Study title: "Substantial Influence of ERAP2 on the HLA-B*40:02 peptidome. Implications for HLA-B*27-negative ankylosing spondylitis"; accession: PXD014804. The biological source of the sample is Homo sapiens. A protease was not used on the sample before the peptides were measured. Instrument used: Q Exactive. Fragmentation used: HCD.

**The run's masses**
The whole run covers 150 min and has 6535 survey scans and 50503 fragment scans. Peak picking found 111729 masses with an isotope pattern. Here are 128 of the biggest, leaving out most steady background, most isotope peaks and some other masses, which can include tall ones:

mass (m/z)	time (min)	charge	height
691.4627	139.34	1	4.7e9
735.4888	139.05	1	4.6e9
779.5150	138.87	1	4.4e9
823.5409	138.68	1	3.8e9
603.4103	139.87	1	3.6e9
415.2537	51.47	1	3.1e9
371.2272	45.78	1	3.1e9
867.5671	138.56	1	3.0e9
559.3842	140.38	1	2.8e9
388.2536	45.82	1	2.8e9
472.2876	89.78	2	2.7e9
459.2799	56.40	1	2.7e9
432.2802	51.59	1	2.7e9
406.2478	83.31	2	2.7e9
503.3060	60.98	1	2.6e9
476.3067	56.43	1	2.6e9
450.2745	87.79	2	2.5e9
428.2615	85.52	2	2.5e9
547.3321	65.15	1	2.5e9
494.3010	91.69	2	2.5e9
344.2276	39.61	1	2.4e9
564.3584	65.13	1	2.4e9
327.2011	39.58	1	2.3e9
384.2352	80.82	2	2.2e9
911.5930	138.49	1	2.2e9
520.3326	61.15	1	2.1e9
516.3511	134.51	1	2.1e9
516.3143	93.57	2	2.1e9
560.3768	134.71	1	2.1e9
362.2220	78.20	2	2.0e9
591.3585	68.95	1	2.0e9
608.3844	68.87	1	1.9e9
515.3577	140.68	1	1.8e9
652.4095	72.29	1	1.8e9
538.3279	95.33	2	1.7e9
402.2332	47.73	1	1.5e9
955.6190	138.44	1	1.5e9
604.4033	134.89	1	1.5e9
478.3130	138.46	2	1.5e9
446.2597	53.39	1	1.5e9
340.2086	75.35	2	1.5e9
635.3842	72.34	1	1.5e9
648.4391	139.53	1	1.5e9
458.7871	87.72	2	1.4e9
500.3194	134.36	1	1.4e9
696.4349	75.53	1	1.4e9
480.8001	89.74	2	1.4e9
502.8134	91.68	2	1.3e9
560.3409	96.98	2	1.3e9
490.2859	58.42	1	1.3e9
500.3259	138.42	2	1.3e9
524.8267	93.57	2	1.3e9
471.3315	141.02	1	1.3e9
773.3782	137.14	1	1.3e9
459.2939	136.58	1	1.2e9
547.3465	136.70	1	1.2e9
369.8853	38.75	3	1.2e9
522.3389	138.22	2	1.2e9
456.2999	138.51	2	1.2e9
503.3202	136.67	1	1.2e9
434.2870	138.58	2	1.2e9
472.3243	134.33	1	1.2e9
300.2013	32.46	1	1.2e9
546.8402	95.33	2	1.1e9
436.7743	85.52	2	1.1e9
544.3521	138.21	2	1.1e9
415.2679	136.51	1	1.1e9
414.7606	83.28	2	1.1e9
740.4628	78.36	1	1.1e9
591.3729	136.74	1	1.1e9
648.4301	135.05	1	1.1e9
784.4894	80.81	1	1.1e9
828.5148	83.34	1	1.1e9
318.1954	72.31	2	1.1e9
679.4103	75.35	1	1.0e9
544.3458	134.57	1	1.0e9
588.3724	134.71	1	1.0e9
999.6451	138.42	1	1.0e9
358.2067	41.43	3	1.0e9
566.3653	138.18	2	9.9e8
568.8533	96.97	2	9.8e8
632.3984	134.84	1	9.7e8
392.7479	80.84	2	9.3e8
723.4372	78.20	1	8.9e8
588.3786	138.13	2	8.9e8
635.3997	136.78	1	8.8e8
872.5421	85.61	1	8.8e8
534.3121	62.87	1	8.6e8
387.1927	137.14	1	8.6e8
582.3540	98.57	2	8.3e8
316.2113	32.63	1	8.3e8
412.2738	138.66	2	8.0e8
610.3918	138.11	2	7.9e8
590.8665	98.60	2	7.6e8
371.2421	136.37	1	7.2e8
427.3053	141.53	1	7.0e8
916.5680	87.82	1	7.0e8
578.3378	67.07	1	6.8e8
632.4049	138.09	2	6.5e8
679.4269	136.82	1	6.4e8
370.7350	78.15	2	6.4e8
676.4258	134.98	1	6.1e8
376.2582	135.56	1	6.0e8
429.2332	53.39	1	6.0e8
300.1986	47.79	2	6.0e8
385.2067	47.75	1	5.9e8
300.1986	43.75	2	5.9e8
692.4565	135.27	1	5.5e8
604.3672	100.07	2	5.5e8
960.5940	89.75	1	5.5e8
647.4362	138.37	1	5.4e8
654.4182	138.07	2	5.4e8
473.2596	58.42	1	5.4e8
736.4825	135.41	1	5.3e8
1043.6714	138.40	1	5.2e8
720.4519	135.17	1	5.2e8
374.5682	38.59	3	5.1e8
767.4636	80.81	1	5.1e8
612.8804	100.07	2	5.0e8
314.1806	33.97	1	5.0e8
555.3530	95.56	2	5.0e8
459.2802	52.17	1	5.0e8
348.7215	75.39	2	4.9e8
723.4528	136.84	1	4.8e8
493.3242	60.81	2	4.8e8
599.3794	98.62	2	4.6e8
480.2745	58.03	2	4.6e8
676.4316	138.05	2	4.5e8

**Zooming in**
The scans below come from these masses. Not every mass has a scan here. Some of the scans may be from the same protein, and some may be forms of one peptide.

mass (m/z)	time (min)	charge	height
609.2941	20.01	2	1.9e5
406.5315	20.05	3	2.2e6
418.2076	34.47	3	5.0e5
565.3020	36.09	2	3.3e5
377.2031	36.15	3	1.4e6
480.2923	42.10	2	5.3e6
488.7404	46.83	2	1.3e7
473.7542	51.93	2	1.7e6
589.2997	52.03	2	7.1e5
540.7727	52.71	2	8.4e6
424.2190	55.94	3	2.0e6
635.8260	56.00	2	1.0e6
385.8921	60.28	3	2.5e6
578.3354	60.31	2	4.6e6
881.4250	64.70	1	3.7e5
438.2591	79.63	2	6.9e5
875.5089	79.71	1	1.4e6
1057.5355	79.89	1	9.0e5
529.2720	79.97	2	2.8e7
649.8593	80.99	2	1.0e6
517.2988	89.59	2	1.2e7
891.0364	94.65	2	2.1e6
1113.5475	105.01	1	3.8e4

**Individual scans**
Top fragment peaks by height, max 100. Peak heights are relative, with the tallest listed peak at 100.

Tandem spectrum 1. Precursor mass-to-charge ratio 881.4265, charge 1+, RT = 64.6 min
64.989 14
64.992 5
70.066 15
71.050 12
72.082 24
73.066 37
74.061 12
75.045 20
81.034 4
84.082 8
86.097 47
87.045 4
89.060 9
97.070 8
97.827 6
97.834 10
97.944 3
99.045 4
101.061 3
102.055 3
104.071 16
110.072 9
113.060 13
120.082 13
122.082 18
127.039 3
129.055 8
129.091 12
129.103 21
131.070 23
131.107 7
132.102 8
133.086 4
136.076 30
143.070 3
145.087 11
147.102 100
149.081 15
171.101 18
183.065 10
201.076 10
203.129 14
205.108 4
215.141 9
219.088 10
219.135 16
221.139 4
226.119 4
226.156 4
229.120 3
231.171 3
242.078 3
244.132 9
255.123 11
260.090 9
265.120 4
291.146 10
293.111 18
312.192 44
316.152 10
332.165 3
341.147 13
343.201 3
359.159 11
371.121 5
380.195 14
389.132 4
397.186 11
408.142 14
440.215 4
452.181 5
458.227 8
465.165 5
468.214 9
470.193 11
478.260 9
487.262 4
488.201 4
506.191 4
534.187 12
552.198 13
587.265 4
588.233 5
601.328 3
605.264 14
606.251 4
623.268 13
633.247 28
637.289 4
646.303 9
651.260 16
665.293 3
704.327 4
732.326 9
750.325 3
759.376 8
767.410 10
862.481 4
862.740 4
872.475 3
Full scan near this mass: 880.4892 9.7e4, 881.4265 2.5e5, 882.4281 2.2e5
Fragment assignments: 132.102 (y(1) +L); 231.171 (y(2) +V); 293.111 (b(2) +YE); 408.142 (b(3) +D); 465.165 (b(4) +G); 552.198 (b(5) +S); 651.260 (b(6) +V); 750.325 (b(7) +V); 534.187 (b(5)-18); 633.247 (b(6)-18); 732.326 (b(7)-18); 265.120 (a(2)); 623.268 (a(6)); 226.119 (int GSV-18); 242.078 (int DGS-18); 244.132 (int GSV); 260.090 (int DGS); 343.201 (int GSVV); 359.159 (int DGSV); 389.132 (int EDGS); 72.082 (immonium V); 86.097 (immonium L/I); 102.055 (immonium E); 136.076 (immonium Y)
Peptide: YEDGSVVL (confidence 0.99)
Source protein: Guanine nucleotide-binding protein subunit beta-like protein 1 (GNB1L, Q9BYB4)

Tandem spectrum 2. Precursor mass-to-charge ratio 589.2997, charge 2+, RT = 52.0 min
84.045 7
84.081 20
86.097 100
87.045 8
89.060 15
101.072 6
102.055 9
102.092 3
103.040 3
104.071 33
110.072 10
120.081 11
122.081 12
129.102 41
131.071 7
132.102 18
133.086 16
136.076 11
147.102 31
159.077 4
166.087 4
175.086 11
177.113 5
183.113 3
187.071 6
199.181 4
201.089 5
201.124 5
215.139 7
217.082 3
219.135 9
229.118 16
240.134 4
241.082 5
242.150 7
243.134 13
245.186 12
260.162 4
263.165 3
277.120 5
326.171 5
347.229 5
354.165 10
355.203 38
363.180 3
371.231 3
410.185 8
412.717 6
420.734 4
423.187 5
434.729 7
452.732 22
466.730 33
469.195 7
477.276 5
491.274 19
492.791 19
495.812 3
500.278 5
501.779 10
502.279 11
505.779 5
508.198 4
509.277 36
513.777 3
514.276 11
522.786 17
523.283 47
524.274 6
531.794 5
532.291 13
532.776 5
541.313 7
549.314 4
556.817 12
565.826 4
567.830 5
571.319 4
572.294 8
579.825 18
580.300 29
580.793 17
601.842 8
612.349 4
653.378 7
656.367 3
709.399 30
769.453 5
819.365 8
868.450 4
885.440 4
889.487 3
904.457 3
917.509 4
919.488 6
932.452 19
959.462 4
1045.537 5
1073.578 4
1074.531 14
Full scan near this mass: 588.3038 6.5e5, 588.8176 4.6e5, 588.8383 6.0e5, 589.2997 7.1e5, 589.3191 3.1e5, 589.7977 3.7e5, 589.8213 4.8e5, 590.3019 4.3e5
Fragment assignments: 132.102 (y(1) +L); 219.135 (y(2) +S); 347.229 (y(3) +K); 541.313 (y(5) +GH); 612.349 (y(6) +A); 709.399 (y(7) +P); 355.203 (y(7)^2); 412.717 (y(8)^2 +D); 241.082 (b(2) +[-17.0265]-QE); 354.165 (b(3) +L); 469.195 (b(4) +D); 959.462 (b(9)); 201.124 (y(2)-18); 84.045 (a(1)); 326.171 (a(3)); 363.180 (int PAGH); 491.274 (int PAGHK); 84.081 (immonium K-17); 86.097 (immonium L/I); 101.072 (immonium Q); 102.055 (immonium E); 110.072 (immonium H)
Peptide: [-17.0265]-QELDPAGHKSL (confidence 0.90)
Source protein: Ankyrin repeat domain-containing protein 11 (ANKRD11, Q6UB99)

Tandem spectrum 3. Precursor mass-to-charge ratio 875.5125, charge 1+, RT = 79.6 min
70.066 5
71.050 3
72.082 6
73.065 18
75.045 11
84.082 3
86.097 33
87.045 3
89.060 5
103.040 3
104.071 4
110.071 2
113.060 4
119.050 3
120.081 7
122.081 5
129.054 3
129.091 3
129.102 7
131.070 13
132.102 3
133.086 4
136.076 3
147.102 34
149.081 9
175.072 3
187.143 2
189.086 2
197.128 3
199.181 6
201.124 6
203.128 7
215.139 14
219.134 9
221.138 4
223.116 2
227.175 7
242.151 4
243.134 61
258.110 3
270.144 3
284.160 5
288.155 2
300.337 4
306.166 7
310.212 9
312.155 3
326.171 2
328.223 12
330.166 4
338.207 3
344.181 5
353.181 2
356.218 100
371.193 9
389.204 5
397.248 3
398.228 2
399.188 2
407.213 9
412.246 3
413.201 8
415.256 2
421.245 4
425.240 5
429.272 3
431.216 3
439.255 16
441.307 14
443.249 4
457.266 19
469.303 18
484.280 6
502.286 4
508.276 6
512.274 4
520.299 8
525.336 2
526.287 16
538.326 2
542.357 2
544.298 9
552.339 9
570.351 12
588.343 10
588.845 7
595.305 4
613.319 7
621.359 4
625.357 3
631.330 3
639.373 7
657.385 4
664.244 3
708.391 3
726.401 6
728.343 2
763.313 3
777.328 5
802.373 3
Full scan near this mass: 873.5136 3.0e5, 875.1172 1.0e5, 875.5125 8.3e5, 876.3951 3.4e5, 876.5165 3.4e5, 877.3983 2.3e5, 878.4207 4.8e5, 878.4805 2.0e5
Fragment assignments: 132.102 (y(1) +I); 219.134 (y(2) +S); 306.166 (y(3) +S); 407.213 (y(4) +T); 520.299 (y(5) +I); 243.134 (b(2) +IE); 356.218 (b(3) +I); 469.303 (b(4) +I); 570.351 (b(5) +T); 657.385 (b(6) +S); 201.124 (y(2)-18); 288.155 (y(3)-18); 389.204 (y(4)-18); 502.286 (y(5)-18); 552.339 (b(5)-18); 639.373 (b(6)-18); 726.401 (b(7)-18); 215.139 (a(2)); 328.223 (a(3)); 441.307 (a(4)); 542.357 (a(5)); 175.072 (int SS); 189.086 (int TS); 199.181 (int II-28); 227.175 (int II); 415.256 (int IITS); 457.266 (int EIIT); 86.097 (immonium L/I)
Peptide: IEIITSSI (confidence 0.99)
Source protein: Protein BRICK1 (BRK1, Q8WUW1)

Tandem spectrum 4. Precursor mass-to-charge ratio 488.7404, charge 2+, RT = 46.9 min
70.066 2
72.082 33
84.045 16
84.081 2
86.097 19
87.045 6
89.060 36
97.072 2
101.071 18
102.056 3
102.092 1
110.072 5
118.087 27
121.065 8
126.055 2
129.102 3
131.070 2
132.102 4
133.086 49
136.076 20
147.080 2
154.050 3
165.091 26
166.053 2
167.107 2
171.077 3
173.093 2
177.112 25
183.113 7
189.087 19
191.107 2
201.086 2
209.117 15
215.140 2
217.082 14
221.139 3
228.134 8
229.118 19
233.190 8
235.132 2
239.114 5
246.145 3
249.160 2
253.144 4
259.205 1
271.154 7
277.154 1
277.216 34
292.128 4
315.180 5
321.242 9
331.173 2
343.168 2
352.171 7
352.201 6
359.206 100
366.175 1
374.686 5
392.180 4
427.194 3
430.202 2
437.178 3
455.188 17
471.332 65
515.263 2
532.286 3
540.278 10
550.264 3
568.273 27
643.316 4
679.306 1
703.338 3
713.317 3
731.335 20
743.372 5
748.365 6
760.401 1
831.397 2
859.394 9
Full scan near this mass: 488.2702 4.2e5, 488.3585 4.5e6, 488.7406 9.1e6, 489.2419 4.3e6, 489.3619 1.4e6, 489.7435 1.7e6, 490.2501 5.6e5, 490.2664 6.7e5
Fragment assignments: 118.087 (y(1) +V); 246.145 (y(2) +Q); 760.401 (y(6)); 217.082 (b(2) +SE); 455.188 (b(4) +TH); 568.273 (b(5) +I); 731.335 (b(6) +Y); 366.175 (b(6)^2); 859.394 (b(7) +Q); 430.202 (b(7)^2); 228.134 (y(2)-18); 229.118 (y(2)-17); 392.180 (y(3)-17); 743.372 (y(6)-17); 437.178 (b(4)-18); 550.264 (b(5)-18); 189.087 (a(2)); 427.194 (a(4)); 540.278 (a(5)); 703.338 (a(6)); 831.397 (a(7)); 352.201 (int THI); 515.263 (int THIY); 72.082 (immonium V); 84.045 (immonium E-18); 86.097 (immonium L/I); 101.071 (immonium Q); 102.056 (immonium E); 110.072 (immonium H); 136.076 (immonium Y)
Peptide: SETHIYQV (confidence 0.95)
Source protein: Cleavage and polyadenylation specificity factor subunit 2 (CPSF2, Q9P2I0)

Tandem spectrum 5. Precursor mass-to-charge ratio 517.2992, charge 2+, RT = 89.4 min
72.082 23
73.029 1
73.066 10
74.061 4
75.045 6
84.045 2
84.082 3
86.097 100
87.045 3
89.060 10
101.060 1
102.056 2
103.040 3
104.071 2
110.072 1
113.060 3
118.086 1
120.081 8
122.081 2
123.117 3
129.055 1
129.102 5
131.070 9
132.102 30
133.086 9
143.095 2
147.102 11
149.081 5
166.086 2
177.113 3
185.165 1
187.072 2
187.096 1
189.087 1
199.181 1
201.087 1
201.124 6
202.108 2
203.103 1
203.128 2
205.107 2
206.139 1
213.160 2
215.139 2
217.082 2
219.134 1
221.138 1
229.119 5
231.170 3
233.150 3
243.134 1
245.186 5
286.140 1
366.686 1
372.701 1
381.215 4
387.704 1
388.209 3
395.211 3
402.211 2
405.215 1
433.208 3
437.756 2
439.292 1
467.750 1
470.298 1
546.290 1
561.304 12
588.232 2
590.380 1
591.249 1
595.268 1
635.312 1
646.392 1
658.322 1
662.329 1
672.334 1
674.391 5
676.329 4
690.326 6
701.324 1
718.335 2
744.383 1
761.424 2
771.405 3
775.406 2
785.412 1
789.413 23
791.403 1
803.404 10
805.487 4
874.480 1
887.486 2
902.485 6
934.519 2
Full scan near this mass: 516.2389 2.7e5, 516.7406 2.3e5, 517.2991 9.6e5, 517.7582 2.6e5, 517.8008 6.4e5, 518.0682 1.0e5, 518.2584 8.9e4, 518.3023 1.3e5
Fragment assignments: 132.102 (y(1) +L); 245.186 (y(2) +I); 805.487 (y(7)); 934.519 (y(8) +E); 229.119 (b(2) +VE); 561.304 (b(5) +KFG); 676.329 (b(6) +D); 789.413 (b(7) +L); 395.211 (b(7)^2); 658.322 (b(6)-18); 771.405 (b(7)-18); 201.124 (a(2)); 761.424 (a(7)); 286.140 (int GDL); 405.215 (int EKF); 433.208 (int FGDL); 72.082 (immonium V); 84.045 (immonium E-18); 84.082 (immonium K-17); 86.097 (immonium L/I); 102.056 (immonium E); 120.081 (immonium F)
Peptide: VEKFGDLIL (confidence 0.98)
Source protein: Pre-mRNA-processing-splicing factor 8 (PRPF8, Q6P2Q9)

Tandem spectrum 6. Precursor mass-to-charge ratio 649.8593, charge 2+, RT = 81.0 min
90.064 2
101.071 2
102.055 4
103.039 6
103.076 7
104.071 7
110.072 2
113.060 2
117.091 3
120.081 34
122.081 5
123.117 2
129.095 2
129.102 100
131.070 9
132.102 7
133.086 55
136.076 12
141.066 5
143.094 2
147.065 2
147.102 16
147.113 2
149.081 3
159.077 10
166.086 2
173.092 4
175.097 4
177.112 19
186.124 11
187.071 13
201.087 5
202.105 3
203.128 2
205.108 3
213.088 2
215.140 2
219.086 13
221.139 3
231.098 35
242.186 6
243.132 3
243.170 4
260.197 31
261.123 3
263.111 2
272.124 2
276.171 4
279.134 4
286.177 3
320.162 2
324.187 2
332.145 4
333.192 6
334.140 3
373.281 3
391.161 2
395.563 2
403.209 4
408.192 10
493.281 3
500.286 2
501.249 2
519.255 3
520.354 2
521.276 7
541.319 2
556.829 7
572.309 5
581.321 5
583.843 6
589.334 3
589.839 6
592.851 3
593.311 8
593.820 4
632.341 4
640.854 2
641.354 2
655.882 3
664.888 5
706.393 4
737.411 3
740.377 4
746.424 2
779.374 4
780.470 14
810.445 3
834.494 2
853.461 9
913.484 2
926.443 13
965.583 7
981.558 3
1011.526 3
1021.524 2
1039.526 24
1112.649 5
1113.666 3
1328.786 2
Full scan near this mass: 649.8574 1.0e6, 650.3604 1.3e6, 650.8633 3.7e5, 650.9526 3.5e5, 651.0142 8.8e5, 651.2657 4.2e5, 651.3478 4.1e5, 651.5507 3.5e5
Fragment assignments: 132.102 (y(1) +L); 260.197 (y(2) +K); 373.281 (y(3) +I); 520.354 (y(4) +F); 780.470 (y(6) +PY); 965.583 (y(8) +GK); 1112.649 (y(9) +F); 556.829 (y(9)^2); 187.071 (b(2) +GE); 334.140 (b(3) +F); 391.161 (b(4) +G); 519.255 (b(5) +K); 779.374 (b(7) +PY); 926.443 (b(8) +F); 1039.526 (b(9) +I); 242.186 (y(2)-18); 243.170 (y(2)-17); 501.249 (b(5)-18); 1021.524 (b(9)-18); 159.077 (a(2)); 1011.526 (a(9)); 640.854 (prec-18^2); 641.354 (prec-17^2); 333.192 (int FGK); 408.192 (int PYF); 521.276 (int PYFI); 102.055 (immonium E); 120.081 (immonium F); 136.076 (immonium Y)
Peptide: GEFGKPYFIKL (confidence 0.99)
Source protein: Uracil-DNA glycosylase (UNG, P13051)

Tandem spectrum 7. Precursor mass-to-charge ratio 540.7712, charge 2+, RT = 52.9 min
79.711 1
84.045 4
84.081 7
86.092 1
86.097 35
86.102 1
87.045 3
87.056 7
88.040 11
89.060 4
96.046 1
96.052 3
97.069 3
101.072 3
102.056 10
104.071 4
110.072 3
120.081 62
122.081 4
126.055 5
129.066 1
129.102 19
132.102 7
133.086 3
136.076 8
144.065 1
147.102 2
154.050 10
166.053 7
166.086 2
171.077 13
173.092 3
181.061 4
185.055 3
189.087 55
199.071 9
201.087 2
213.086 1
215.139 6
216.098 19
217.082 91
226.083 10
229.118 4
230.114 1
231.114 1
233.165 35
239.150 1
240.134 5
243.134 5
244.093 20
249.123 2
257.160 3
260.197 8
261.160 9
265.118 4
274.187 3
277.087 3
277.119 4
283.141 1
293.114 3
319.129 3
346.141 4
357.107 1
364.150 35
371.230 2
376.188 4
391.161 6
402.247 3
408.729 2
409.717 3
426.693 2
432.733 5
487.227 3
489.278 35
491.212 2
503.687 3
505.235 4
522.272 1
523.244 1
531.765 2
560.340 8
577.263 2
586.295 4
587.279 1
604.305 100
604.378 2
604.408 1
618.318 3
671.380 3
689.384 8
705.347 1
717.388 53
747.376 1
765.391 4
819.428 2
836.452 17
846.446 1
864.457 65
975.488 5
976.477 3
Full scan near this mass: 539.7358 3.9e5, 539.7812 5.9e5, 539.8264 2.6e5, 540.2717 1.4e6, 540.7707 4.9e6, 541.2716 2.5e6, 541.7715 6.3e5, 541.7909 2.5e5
Fragment assignments: 274.187 (y(2) +RV); 402.247 (y(3) +Q); 489.278 (y(4) +S); 604.305 (y(5) +D); 717.388 (y(6) +I); 864.457 (y(7) +F); 432.733 (y(7)^2); 217.082 (b(2) +SE); 364.150 (b(3) +F); 257.160 (y(2)-17); 586.295 (y(5)-18); 587.279 (y(5)-17); 846.446 (y(7)-18); 975.488 (y(8)-18); 976.477 (y(8)-17); 199.071 (b(2)-18); 346.141 (b(3)-18); 189.087 (a(2)); 531.765 (prec-18^2); 216.098 (int SQ); 229.118 (int ID); 233.165 (int FI-28); 249.123 (int EF-28); 261.160 (int FI); 277.119 (int EF); 376.188 (int FID); 487.227 (int DSQR); 84.045 (immonium E-18); 86.097 (immonium L/I); 88.040 (immonium D); 101.072 (immonium Q); 102.056 (immonium E); 120.081 (immonium F)
Peptide: SEFIDSQRV (confidence 0.99)
Source protein: Pre-mRNA-processing-splicing factor 8 (PRPF8, Q6P2Q9)
Probable co-eluting peptide: NEFEATQKL, 2+, precursor 540.27. Ions: 132.102 (y(1)); 244.093 (b(2)); 260.197 (y(2)); 391.161 (b(3)); 560.340 (y(5)); 689.384 (y(6)); 836.452 (y(7))

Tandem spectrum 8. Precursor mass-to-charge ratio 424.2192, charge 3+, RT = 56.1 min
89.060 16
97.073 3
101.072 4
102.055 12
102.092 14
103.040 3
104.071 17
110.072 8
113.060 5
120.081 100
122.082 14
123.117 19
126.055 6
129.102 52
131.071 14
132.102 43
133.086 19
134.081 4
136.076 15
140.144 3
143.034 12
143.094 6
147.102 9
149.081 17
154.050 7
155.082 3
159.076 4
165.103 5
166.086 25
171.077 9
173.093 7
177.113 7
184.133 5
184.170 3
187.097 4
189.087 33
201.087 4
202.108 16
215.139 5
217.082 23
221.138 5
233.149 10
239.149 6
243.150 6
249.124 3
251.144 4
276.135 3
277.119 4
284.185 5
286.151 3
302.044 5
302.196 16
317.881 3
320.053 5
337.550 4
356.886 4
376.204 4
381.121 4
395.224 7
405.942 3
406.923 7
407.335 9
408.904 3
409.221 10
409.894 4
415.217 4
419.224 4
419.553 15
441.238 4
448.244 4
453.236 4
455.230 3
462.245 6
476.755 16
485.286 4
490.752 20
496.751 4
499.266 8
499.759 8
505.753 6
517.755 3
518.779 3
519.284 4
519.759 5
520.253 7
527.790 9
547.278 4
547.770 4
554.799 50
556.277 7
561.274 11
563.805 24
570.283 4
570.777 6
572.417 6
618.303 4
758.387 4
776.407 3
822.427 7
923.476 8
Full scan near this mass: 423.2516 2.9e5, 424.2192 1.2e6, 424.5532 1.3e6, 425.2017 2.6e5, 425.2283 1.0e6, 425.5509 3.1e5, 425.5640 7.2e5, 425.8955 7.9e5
Fragment assignments: 132.102 (y(1) +L); 233.149 (y(2) +T); 376.204 (y(6)^2); 527.790 (y(8)^2 +FR); 217.082 (b(2) +SE); 520.253 (b(4) +FR); 455.230 (b(7)^2 +KNF); 519.759 (b(8)^2 +E); 570.283 (b(9)^2 +T); 215.139 (y(2)-18); 518.779 (y(8)-18^2); 519.284 (y(8)-17^2); 561.274 (b(9)-18^2); 189.087 (a(2)); 102.055 (immonium E); 120.081 (immonium F)
Peptide: SEFRKNFETL (confidence 0.95)
Source protein: Protein PBDC1 (PBDC1, Q9BVG4)

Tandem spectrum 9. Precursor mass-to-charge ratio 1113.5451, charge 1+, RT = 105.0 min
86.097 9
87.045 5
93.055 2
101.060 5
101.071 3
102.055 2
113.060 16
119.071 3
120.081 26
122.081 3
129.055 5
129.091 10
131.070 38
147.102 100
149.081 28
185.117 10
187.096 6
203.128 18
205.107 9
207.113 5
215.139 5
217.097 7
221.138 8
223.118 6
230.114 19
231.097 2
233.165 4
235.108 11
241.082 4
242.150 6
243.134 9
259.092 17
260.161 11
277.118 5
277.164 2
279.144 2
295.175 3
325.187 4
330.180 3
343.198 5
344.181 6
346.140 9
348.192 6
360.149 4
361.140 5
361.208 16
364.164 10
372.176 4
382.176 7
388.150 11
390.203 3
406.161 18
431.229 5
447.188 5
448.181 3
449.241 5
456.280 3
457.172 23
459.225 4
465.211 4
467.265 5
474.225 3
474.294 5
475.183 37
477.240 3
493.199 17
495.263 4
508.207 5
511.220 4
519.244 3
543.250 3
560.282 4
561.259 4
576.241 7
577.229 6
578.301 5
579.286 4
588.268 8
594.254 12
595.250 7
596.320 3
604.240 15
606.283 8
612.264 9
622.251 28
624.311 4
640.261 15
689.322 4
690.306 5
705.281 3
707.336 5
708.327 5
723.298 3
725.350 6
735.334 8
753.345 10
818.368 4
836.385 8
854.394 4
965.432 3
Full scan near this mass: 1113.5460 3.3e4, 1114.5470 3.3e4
Fragment assignments: 260.161 (y(2) +QL); 361.208 (y(3) +T); 474.294 (y(4) +I); 259.092 (b(2) +EE); 406.161 (b(3) +F); 640.261 (b(5) +SF); 753.345 (b(6) +I); 854.394 (b(7) +T); 242.150 (y(2)-18); 343.198 (y(3)-18); 456.280 (y(4)-18); 475.183 (b(4)-18); 622.251 (b(5)-18); 735.334 (b(6)-18); 836.385 (b(7)-18); 965.432 (b(8)-17); 102.055 (a(1)); 231.097 (a(2)); 612.264 (a(5)); 725.350 (a(6)); 330.180 (int SFI-18); 348.192 (int SFI); 364.164 (int FSF-18); 382.176 (int FSF); 449.241 (int SFIT); 495.263 (int FSFI); 511.220 (int EFSF); 86.097 (immonium L/I); 101.071 (immonium Q); 120.081 (immonium F)
Peptide: EEFSFITQL (confidence 0.99)
Source protein: Sphingomyelin phosphodiesterase 3 (SMPD3, Q9NY59)

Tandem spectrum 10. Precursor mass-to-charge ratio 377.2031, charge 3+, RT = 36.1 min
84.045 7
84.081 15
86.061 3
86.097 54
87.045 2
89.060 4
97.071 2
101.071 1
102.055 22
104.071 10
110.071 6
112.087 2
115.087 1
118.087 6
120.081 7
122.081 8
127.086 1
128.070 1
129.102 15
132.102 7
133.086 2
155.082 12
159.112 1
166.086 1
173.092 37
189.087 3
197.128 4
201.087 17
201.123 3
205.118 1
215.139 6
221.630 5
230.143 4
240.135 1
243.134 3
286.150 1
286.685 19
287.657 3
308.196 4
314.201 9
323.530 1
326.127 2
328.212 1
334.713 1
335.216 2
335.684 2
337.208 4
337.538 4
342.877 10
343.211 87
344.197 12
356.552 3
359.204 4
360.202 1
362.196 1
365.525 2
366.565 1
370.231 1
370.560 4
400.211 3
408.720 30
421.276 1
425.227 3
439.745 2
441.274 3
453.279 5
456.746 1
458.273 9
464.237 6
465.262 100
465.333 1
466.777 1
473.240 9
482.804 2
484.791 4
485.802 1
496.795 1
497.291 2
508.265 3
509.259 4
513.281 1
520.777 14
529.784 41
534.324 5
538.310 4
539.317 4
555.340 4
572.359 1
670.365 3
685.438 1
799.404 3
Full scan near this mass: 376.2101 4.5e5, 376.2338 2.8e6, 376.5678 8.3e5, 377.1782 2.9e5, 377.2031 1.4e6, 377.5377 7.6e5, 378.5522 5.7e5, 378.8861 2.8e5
Fragment assignments: 132.102 (y(1) +L); 572.359 (y(4) +RRQ); 286.685 (y(4)^2); 344.197 (y(5)^2 +D); 408.720 (y(6)^2 +E); 465.262 (y(7)^2 +L); 529.784 (y(8)^2 +E); 201.087 (b(2) +AE); 243.134 (y(2)-17); 555.340 (y(4)-17); 670.365 (y(5)-17); 335.684 (y(5)-17^2); 799.404 (y(6)-17); 400.211 (y(6)-17^2); 456.746 (y(7)-17^2); 520.777 (y(8)-18^2); 173.092 (a(2)); 84.045 (immonium E-18); 86.097 (immonium L/I); 101.071 (immonium Q); 102.055 (immonium E); 112.087 (immonium R-17)
Peptide: AELEDRRQL (confidence 0.99)
Source protein: Regulation of nuclear pre-mRNA domain-containing protein 1B (RPRD1B, Q9NQG5)

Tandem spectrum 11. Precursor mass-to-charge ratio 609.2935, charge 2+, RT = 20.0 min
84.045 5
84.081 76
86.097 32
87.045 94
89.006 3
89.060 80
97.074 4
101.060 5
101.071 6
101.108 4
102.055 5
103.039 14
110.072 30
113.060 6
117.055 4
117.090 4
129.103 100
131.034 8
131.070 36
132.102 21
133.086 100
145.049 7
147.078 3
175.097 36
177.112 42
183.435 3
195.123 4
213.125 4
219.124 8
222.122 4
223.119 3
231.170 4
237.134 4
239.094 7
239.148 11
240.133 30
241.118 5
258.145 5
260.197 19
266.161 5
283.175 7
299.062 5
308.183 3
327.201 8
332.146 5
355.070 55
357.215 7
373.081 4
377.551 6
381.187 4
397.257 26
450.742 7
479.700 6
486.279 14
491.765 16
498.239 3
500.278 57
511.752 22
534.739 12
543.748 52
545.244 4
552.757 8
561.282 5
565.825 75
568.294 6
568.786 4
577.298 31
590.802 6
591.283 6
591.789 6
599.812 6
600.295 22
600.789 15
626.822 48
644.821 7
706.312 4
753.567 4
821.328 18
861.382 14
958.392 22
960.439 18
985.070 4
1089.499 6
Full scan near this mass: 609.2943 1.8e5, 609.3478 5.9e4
Fragment assignments: 132.102 (y(1) +L); 260.197 (y(2) +K); 397.257 (y(3) +H); 861.382 (y(7)); 960.439 (y(8) +V); 1089.499 (y(9) +E); 545.244 (y(9)^2); 258.145 (b(2) +KE); 357.215 (b(3) +V); 591.283 (b(5) +SM[+15.9949]); 706.312 (b(6) +D); 821.328 (b(7) +D); 958.392 (b(8) +H); 479.700 (b(8)^2); 543.748 (b(9)^2 +K); 240.133 (b(2)-18); 241.118 (b(2)-17); 534.739 (b(9)-18^2); 101.108 (a(1)); 577.298 (prec-64^2); 600.295 (prec-18^2); 600.789 (prec-17^2); 381.187 (int DHK); 84.045 (immonium E-18); 84.081 (immonium K-17); 86.097 (immonium L/I); 102.055 (immonium E); 110.072 (immonium H)
Peptide: KEVSM[+15.9949]DDHKL (confidence 0.99)
Source protein: Sodium/potassium-transporting ATPase subunit alpha-1 (ATP1A1, P05023)

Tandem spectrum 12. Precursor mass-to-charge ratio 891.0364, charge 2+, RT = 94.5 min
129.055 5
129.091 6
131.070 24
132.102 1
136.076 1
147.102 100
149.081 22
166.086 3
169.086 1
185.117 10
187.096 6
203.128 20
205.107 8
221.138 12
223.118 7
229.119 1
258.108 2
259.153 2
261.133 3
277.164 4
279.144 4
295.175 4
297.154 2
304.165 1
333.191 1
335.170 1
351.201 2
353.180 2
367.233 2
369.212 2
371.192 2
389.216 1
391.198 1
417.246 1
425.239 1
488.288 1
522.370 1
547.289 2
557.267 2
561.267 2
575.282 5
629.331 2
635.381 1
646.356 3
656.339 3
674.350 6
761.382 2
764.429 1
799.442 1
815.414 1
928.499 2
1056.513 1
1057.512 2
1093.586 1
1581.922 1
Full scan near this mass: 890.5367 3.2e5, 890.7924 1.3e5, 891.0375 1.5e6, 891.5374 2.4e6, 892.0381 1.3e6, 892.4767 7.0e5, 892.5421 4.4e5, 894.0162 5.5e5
Fragment assignments: no ion series assigned
Peptide: unknown

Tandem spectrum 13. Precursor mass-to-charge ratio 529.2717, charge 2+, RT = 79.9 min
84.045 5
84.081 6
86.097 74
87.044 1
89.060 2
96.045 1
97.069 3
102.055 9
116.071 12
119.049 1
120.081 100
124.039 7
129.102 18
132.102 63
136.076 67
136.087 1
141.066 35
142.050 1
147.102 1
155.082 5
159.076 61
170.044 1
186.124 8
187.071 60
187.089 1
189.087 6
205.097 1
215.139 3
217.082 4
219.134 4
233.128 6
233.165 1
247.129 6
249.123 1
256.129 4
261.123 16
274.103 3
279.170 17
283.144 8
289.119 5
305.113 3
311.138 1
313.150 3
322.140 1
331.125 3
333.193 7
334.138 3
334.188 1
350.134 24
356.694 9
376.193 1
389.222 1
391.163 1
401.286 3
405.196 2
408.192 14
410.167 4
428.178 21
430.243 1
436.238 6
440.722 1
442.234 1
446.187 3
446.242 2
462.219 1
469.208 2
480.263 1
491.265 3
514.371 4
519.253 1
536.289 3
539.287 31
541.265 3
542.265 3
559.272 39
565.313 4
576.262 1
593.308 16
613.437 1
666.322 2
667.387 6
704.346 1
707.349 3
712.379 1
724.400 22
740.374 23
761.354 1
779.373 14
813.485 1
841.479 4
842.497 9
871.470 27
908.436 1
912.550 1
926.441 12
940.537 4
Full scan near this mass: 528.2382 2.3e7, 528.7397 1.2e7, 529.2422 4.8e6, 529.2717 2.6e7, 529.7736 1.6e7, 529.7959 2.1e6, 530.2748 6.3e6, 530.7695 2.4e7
Against scan 6, the neutral mass is about 241.18 Da lighter. Recurring here: that scan's b(2), b(3), b(4), b(5), b(7), b(8) and y(1). Moved by the same mass, divided by the ion's charge: that scan's y(4) to 279.170 (y(2) here), y(6) to 539.287 (y(4) here), y(8) to 724.400 (y(6) here), y(9) to 871.470 (y(7) here), y(9)^2 to 436.238 (y(7)^2 here).
Fragment assignments: 132.102 (y(1) +I); 279.170 (y(2) +F); 442.234 (y(3) +Y); 539.287 (y(4) +P); 667.387 (y(5) +K); 724.400 (y(6) +G); 871.470 (y(7) +F); 436.238 (y(7)^2); 187.071 (b(2) +GE); 334.138 (b(3) +F); 391.163 (b(4) +G); 519.253 (b(5) +K); 779.373 (b(7) +PY); 926.441 (b(8) +F); 761.354 (b(7)-18); 908.436 (b(8)-18); 159.076 (a(2)); 491.265 (a(5)); 186.124 (int GK); 205.097 (int FG); 233.128 (int PY-28); 261.123 (int PY); 283.144 (int YF-28); 311.138 (int YF); 333.193 (int FGK); 389.222 (int KPY); 408.192 (int PYF); 430.243 (int FGKP); 446.242 (int GKPY); 536.289 (int KPYF); 84.045 (immonium E-18); 84.081 (immonium K-17); 86.097 (immonium L/I); 102.055 (immonium E); 120.081 (immonium F); 136.076 (immonium Y)
Peptide: GEFGKPYFI (confidence 0.99)
Source protein: Uracil-DNA glycosylase (UNG, P13051)
Probable co-eluting peptide: GEYFPGTGDL, 2+, precursor 528.24. Ions: 247.129 (y(2)); 350.134 (b(3)); 405.196 (y(4)); 462.219 (y(5)); 559.272 (y(6))

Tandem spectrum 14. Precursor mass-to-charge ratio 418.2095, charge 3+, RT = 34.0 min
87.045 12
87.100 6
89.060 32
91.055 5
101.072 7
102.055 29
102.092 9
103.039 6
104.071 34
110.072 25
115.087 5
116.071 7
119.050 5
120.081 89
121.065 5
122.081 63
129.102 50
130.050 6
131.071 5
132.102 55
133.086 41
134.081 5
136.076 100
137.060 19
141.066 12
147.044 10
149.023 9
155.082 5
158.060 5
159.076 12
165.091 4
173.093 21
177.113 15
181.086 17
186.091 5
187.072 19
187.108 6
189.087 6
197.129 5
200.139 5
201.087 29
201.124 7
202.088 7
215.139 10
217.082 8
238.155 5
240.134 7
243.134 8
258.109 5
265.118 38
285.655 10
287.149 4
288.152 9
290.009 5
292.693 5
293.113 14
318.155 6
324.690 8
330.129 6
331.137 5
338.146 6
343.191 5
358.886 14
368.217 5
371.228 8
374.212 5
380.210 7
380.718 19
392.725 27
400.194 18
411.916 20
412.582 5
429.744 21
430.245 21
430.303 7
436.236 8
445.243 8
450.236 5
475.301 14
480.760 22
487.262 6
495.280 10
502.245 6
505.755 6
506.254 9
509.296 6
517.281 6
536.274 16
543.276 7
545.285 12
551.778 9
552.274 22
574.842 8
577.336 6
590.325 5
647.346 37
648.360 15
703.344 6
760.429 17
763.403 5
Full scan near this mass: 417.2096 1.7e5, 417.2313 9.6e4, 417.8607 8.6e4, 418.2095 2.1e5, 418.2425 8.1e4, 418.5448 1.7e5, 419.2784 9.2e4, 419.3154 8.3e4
Fragment assignments: 475.301 (y(4)); 238.155 (y(4)^2); 590.325 (y(5) +D); 647.346 (y(6) +G); 760.429 (y(7) +L); 380.718 (y(7)^2); 445.243 (y(8)^2 +E); 480.760 (y(9)^2 +A); 545.285 (y(10)^2 +E); 293.113 (b(2) +YE); 102.055 (y(1)-18); 116.071 (y(2)-17^2); 287.149 (y(5)-17^2); 436.236 (y(8)-18^2); 536.274 (y(10)-18^2); 265.118 (a(2)); 330.129 (int EAE); 400.194 (int GDAR); 136.076 (immonium Y)
Peptide: YEAELGDARKT (confidence 0.99)
Source protein: Prelamin-A/C (LMNA, P02545)

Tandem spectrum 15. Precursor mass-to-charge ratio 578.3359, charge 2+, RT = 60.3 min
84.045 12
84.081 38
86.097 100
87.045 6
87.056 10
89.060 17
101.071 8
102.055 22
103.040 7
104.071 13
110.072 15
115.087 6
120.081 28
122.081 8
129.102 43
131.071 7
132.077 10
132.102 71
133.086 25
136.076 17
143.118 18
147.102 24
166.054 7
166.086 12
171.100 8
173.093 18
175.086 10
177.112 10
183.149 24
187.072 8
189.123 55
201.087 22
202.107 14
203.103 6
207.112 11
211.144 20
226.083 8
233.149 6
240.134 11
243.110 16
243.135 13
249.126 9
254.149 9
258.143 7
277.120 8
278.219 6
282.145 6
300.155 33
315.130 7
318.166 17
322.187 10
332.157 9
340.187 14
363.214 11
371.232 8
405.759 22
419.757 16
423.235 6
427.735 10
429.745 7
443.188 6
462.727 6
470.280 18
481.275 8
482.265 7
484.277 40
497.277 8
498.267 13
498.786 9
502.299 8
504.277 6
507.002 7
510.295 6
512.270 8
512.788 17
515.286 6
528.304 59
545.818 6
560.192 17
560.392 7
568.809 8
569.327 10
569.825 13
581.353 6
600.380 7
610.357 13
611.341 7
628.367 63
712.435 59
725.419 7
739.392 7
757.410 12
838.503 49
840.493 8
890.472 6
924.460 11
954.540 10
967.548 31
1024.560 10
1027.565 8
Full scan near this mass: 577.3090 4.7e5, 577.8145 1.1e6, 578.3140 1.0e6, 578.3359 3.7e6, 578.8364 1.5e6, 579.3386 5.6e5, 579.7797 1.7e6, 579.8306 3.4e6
Fragment assignments: 132.102 (y(1) +L); 189.123 (y(2) +G); 318.166 (y(3) +E); 528.304 (y(5) +PI); 1027.565 (y(9)); 258.143 (b(2) +KE); 515.286 (b(4) +KE); 628.367 (b(5) +I); 725.419 (b(6) +P); 363.214 (b(6)^2); 838.503 (b(7) +I); 419.757 (b(7)^2); 967.548 (b(8) +E); 484.277 (b(8)^2); 1024.560 (b(9) +G); 512.788 (b(9)^2); 300.155 (y(3)-18); 510.295 (y(5)-18); 240.134 (b(2)-18); 497.277 (b(4)-18); 610.357 (b(5)-18); 611.341 (b(5)-17); 504.277 (b(9)-17^2); 569.327 (prec-18^2); 569.825 (prec-17^2); 183.149 (int IP-28); 187.072 (int EG); 211.144 (int IP); 243.135 (int EI); 340.187 (int EIP); 371.232 (int KEI); 84.045 (immonium E-18); 84.081 (immonium K-17); 86.097 (immonium L/I); 102.055 (immonium E)
Peptide: KEKEIPIEGL (confidence 0.99)
Source protein: TP53-regulated inhibitor of apoptosis 1 (TRIAP1, O43715)

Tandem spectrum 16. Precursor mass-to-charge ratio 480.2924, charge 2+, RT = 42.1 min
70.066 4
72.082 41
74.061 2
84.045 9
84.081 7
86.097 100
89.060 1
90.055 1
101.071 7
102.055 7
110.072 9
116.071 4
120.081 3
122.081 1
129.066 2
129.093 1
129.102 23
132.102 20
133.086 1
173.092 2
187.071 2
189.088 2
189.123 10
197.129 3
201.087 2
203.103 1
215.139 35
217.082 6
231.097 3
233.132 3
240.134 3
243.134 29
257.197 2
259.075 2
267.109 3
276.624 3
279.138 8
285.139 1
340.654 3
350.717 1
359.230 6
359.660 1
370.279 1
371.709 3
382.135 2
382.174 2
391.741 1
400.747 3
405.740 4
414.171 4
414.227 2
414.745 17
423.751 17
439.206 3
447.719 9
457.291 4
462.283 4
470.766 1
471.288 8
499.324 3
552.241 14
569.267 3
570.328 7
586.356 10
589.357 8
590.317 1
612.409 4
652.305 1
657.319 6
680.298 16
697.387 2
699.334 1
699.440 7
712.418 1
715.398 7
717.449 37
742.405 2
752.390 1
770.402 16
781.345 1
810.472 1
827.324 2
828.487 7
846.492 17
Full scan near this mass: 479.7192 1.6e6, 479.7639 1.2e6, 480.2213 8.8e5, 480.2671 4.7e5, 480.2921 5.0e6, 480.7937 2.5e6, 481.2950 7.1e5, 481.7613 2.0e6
Fragment assignments: 132.102 (y(1) +L); 589.357 (y(5)); 717.449 (y(6) +K); 359.230 (y(6)^2); 846.492 (y(7) +E); 423.751 (y(7)^2); 243.134 (b(2) +LE); 499.324 (b(4) +KK); 612.409 (b(5) +L); 699.440 (b(6) +S); 828.487 (b(7) +E); 414.745 (b(7)^2); 350.717 (y(6)-17^2); 810.472 (b(7)-18); 405.740 (b(7)-18^2); 215.139 (a(2)); 471.288 (prec-18^2); 189.088 (int SE-28); 217.082 (int SE); 257.197 (int KK); 370.279 (int KKL); 84.045 (immonium E-18); 84.081 (immonium K-17); 86.097 (immonium L/I); 102.055 (immonium E)
Peptide: LEKKLSEL (confidence 0.70); alternatively LEKKLSEI (confidence 0.10); alternatively IEKLKSEL (confidence 0.10); alternatively LEKKVTEL (confidence 0.05)
Source protein: Regulation of nuclear pre-mRNA domain-containing protein 1B (RPRD1B, Q9NQG5) (or a close relative), if the peptide is right

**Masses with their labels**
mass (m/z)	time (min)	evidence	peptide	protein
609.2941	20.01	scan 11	KEVSM[+15.9949]DDHKL	ATP1A1
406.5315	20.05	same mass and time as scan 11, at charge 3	KEVSM[+15.9949]DDHKL	ATP1A1
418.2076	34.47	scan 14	YEAELGDARKT	LMNA
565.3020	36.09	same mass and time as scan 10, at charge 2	AELEDRRQL	RPRD1B
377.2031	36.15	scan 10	AELEDRRQL	RPRD1B
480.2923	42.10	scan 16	LEKKLSEL (uncertain)	RPRD1B (or a close relative), if the peptide is right
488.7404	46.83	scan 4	SETHIYQV	CPSF2
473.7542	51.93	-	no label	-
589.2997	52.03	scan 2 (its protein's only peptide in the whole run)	[-17.0265]-QELDPAGHKSL	ANKRD11 (rests on one peptide)
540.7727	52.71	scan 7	SEFIDSQRV	PRPF8
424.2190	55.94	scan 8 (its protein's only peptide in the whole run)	SEFRKNFETL	PBDC1 (rests on one peptide)
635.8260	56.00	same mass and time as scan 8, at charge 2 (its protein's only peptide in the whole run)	SEFRKNFETL	PBDC1 (rests on one peptide)
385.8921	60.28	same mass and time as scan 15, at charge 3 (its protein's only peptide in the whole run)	KEKEIPIEGL	TRIAP1 (rests on one peptide)
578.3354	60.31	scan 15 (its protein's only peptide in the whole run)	KEKEIPIEGL	TRIAP1 (rests on one peptide)
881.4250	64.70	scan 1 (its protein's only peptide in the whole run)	YEDGSVVL	GNB1L (rests on one peptide)
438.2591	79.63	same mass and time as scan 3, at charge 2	IEIITSSI	BRK1
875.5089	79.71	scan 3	IEIITSSI	BRK1
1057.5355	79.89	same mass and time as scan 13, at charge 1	GEFGKPYFI	UNG
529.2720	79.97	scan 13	GEFGKPYFI	UNG
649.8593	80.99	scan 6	GEFGKPYFIKL	UNG
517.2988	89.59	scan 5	VEKFGDLIL	PRPF8
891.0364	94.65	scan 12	no label	-
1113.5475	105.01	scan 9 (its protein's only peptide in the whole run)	EEFSFITQL	SMPD3 (rests on one peptide)

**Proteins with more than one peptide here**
- Scans 5 and 7: 2 peptides of Pre-mRNA-processing-splicing factor 8 (PRPF8, Q6P2Q9). These scans cover residues 1377-1385 and 1899-1907 of its 2335 residues.
- Scans 6 and 13: 2 peptides of Uracil-DNA glycosylase (UNG, P13051). These scans cover residues 104-114 of its 313 residues.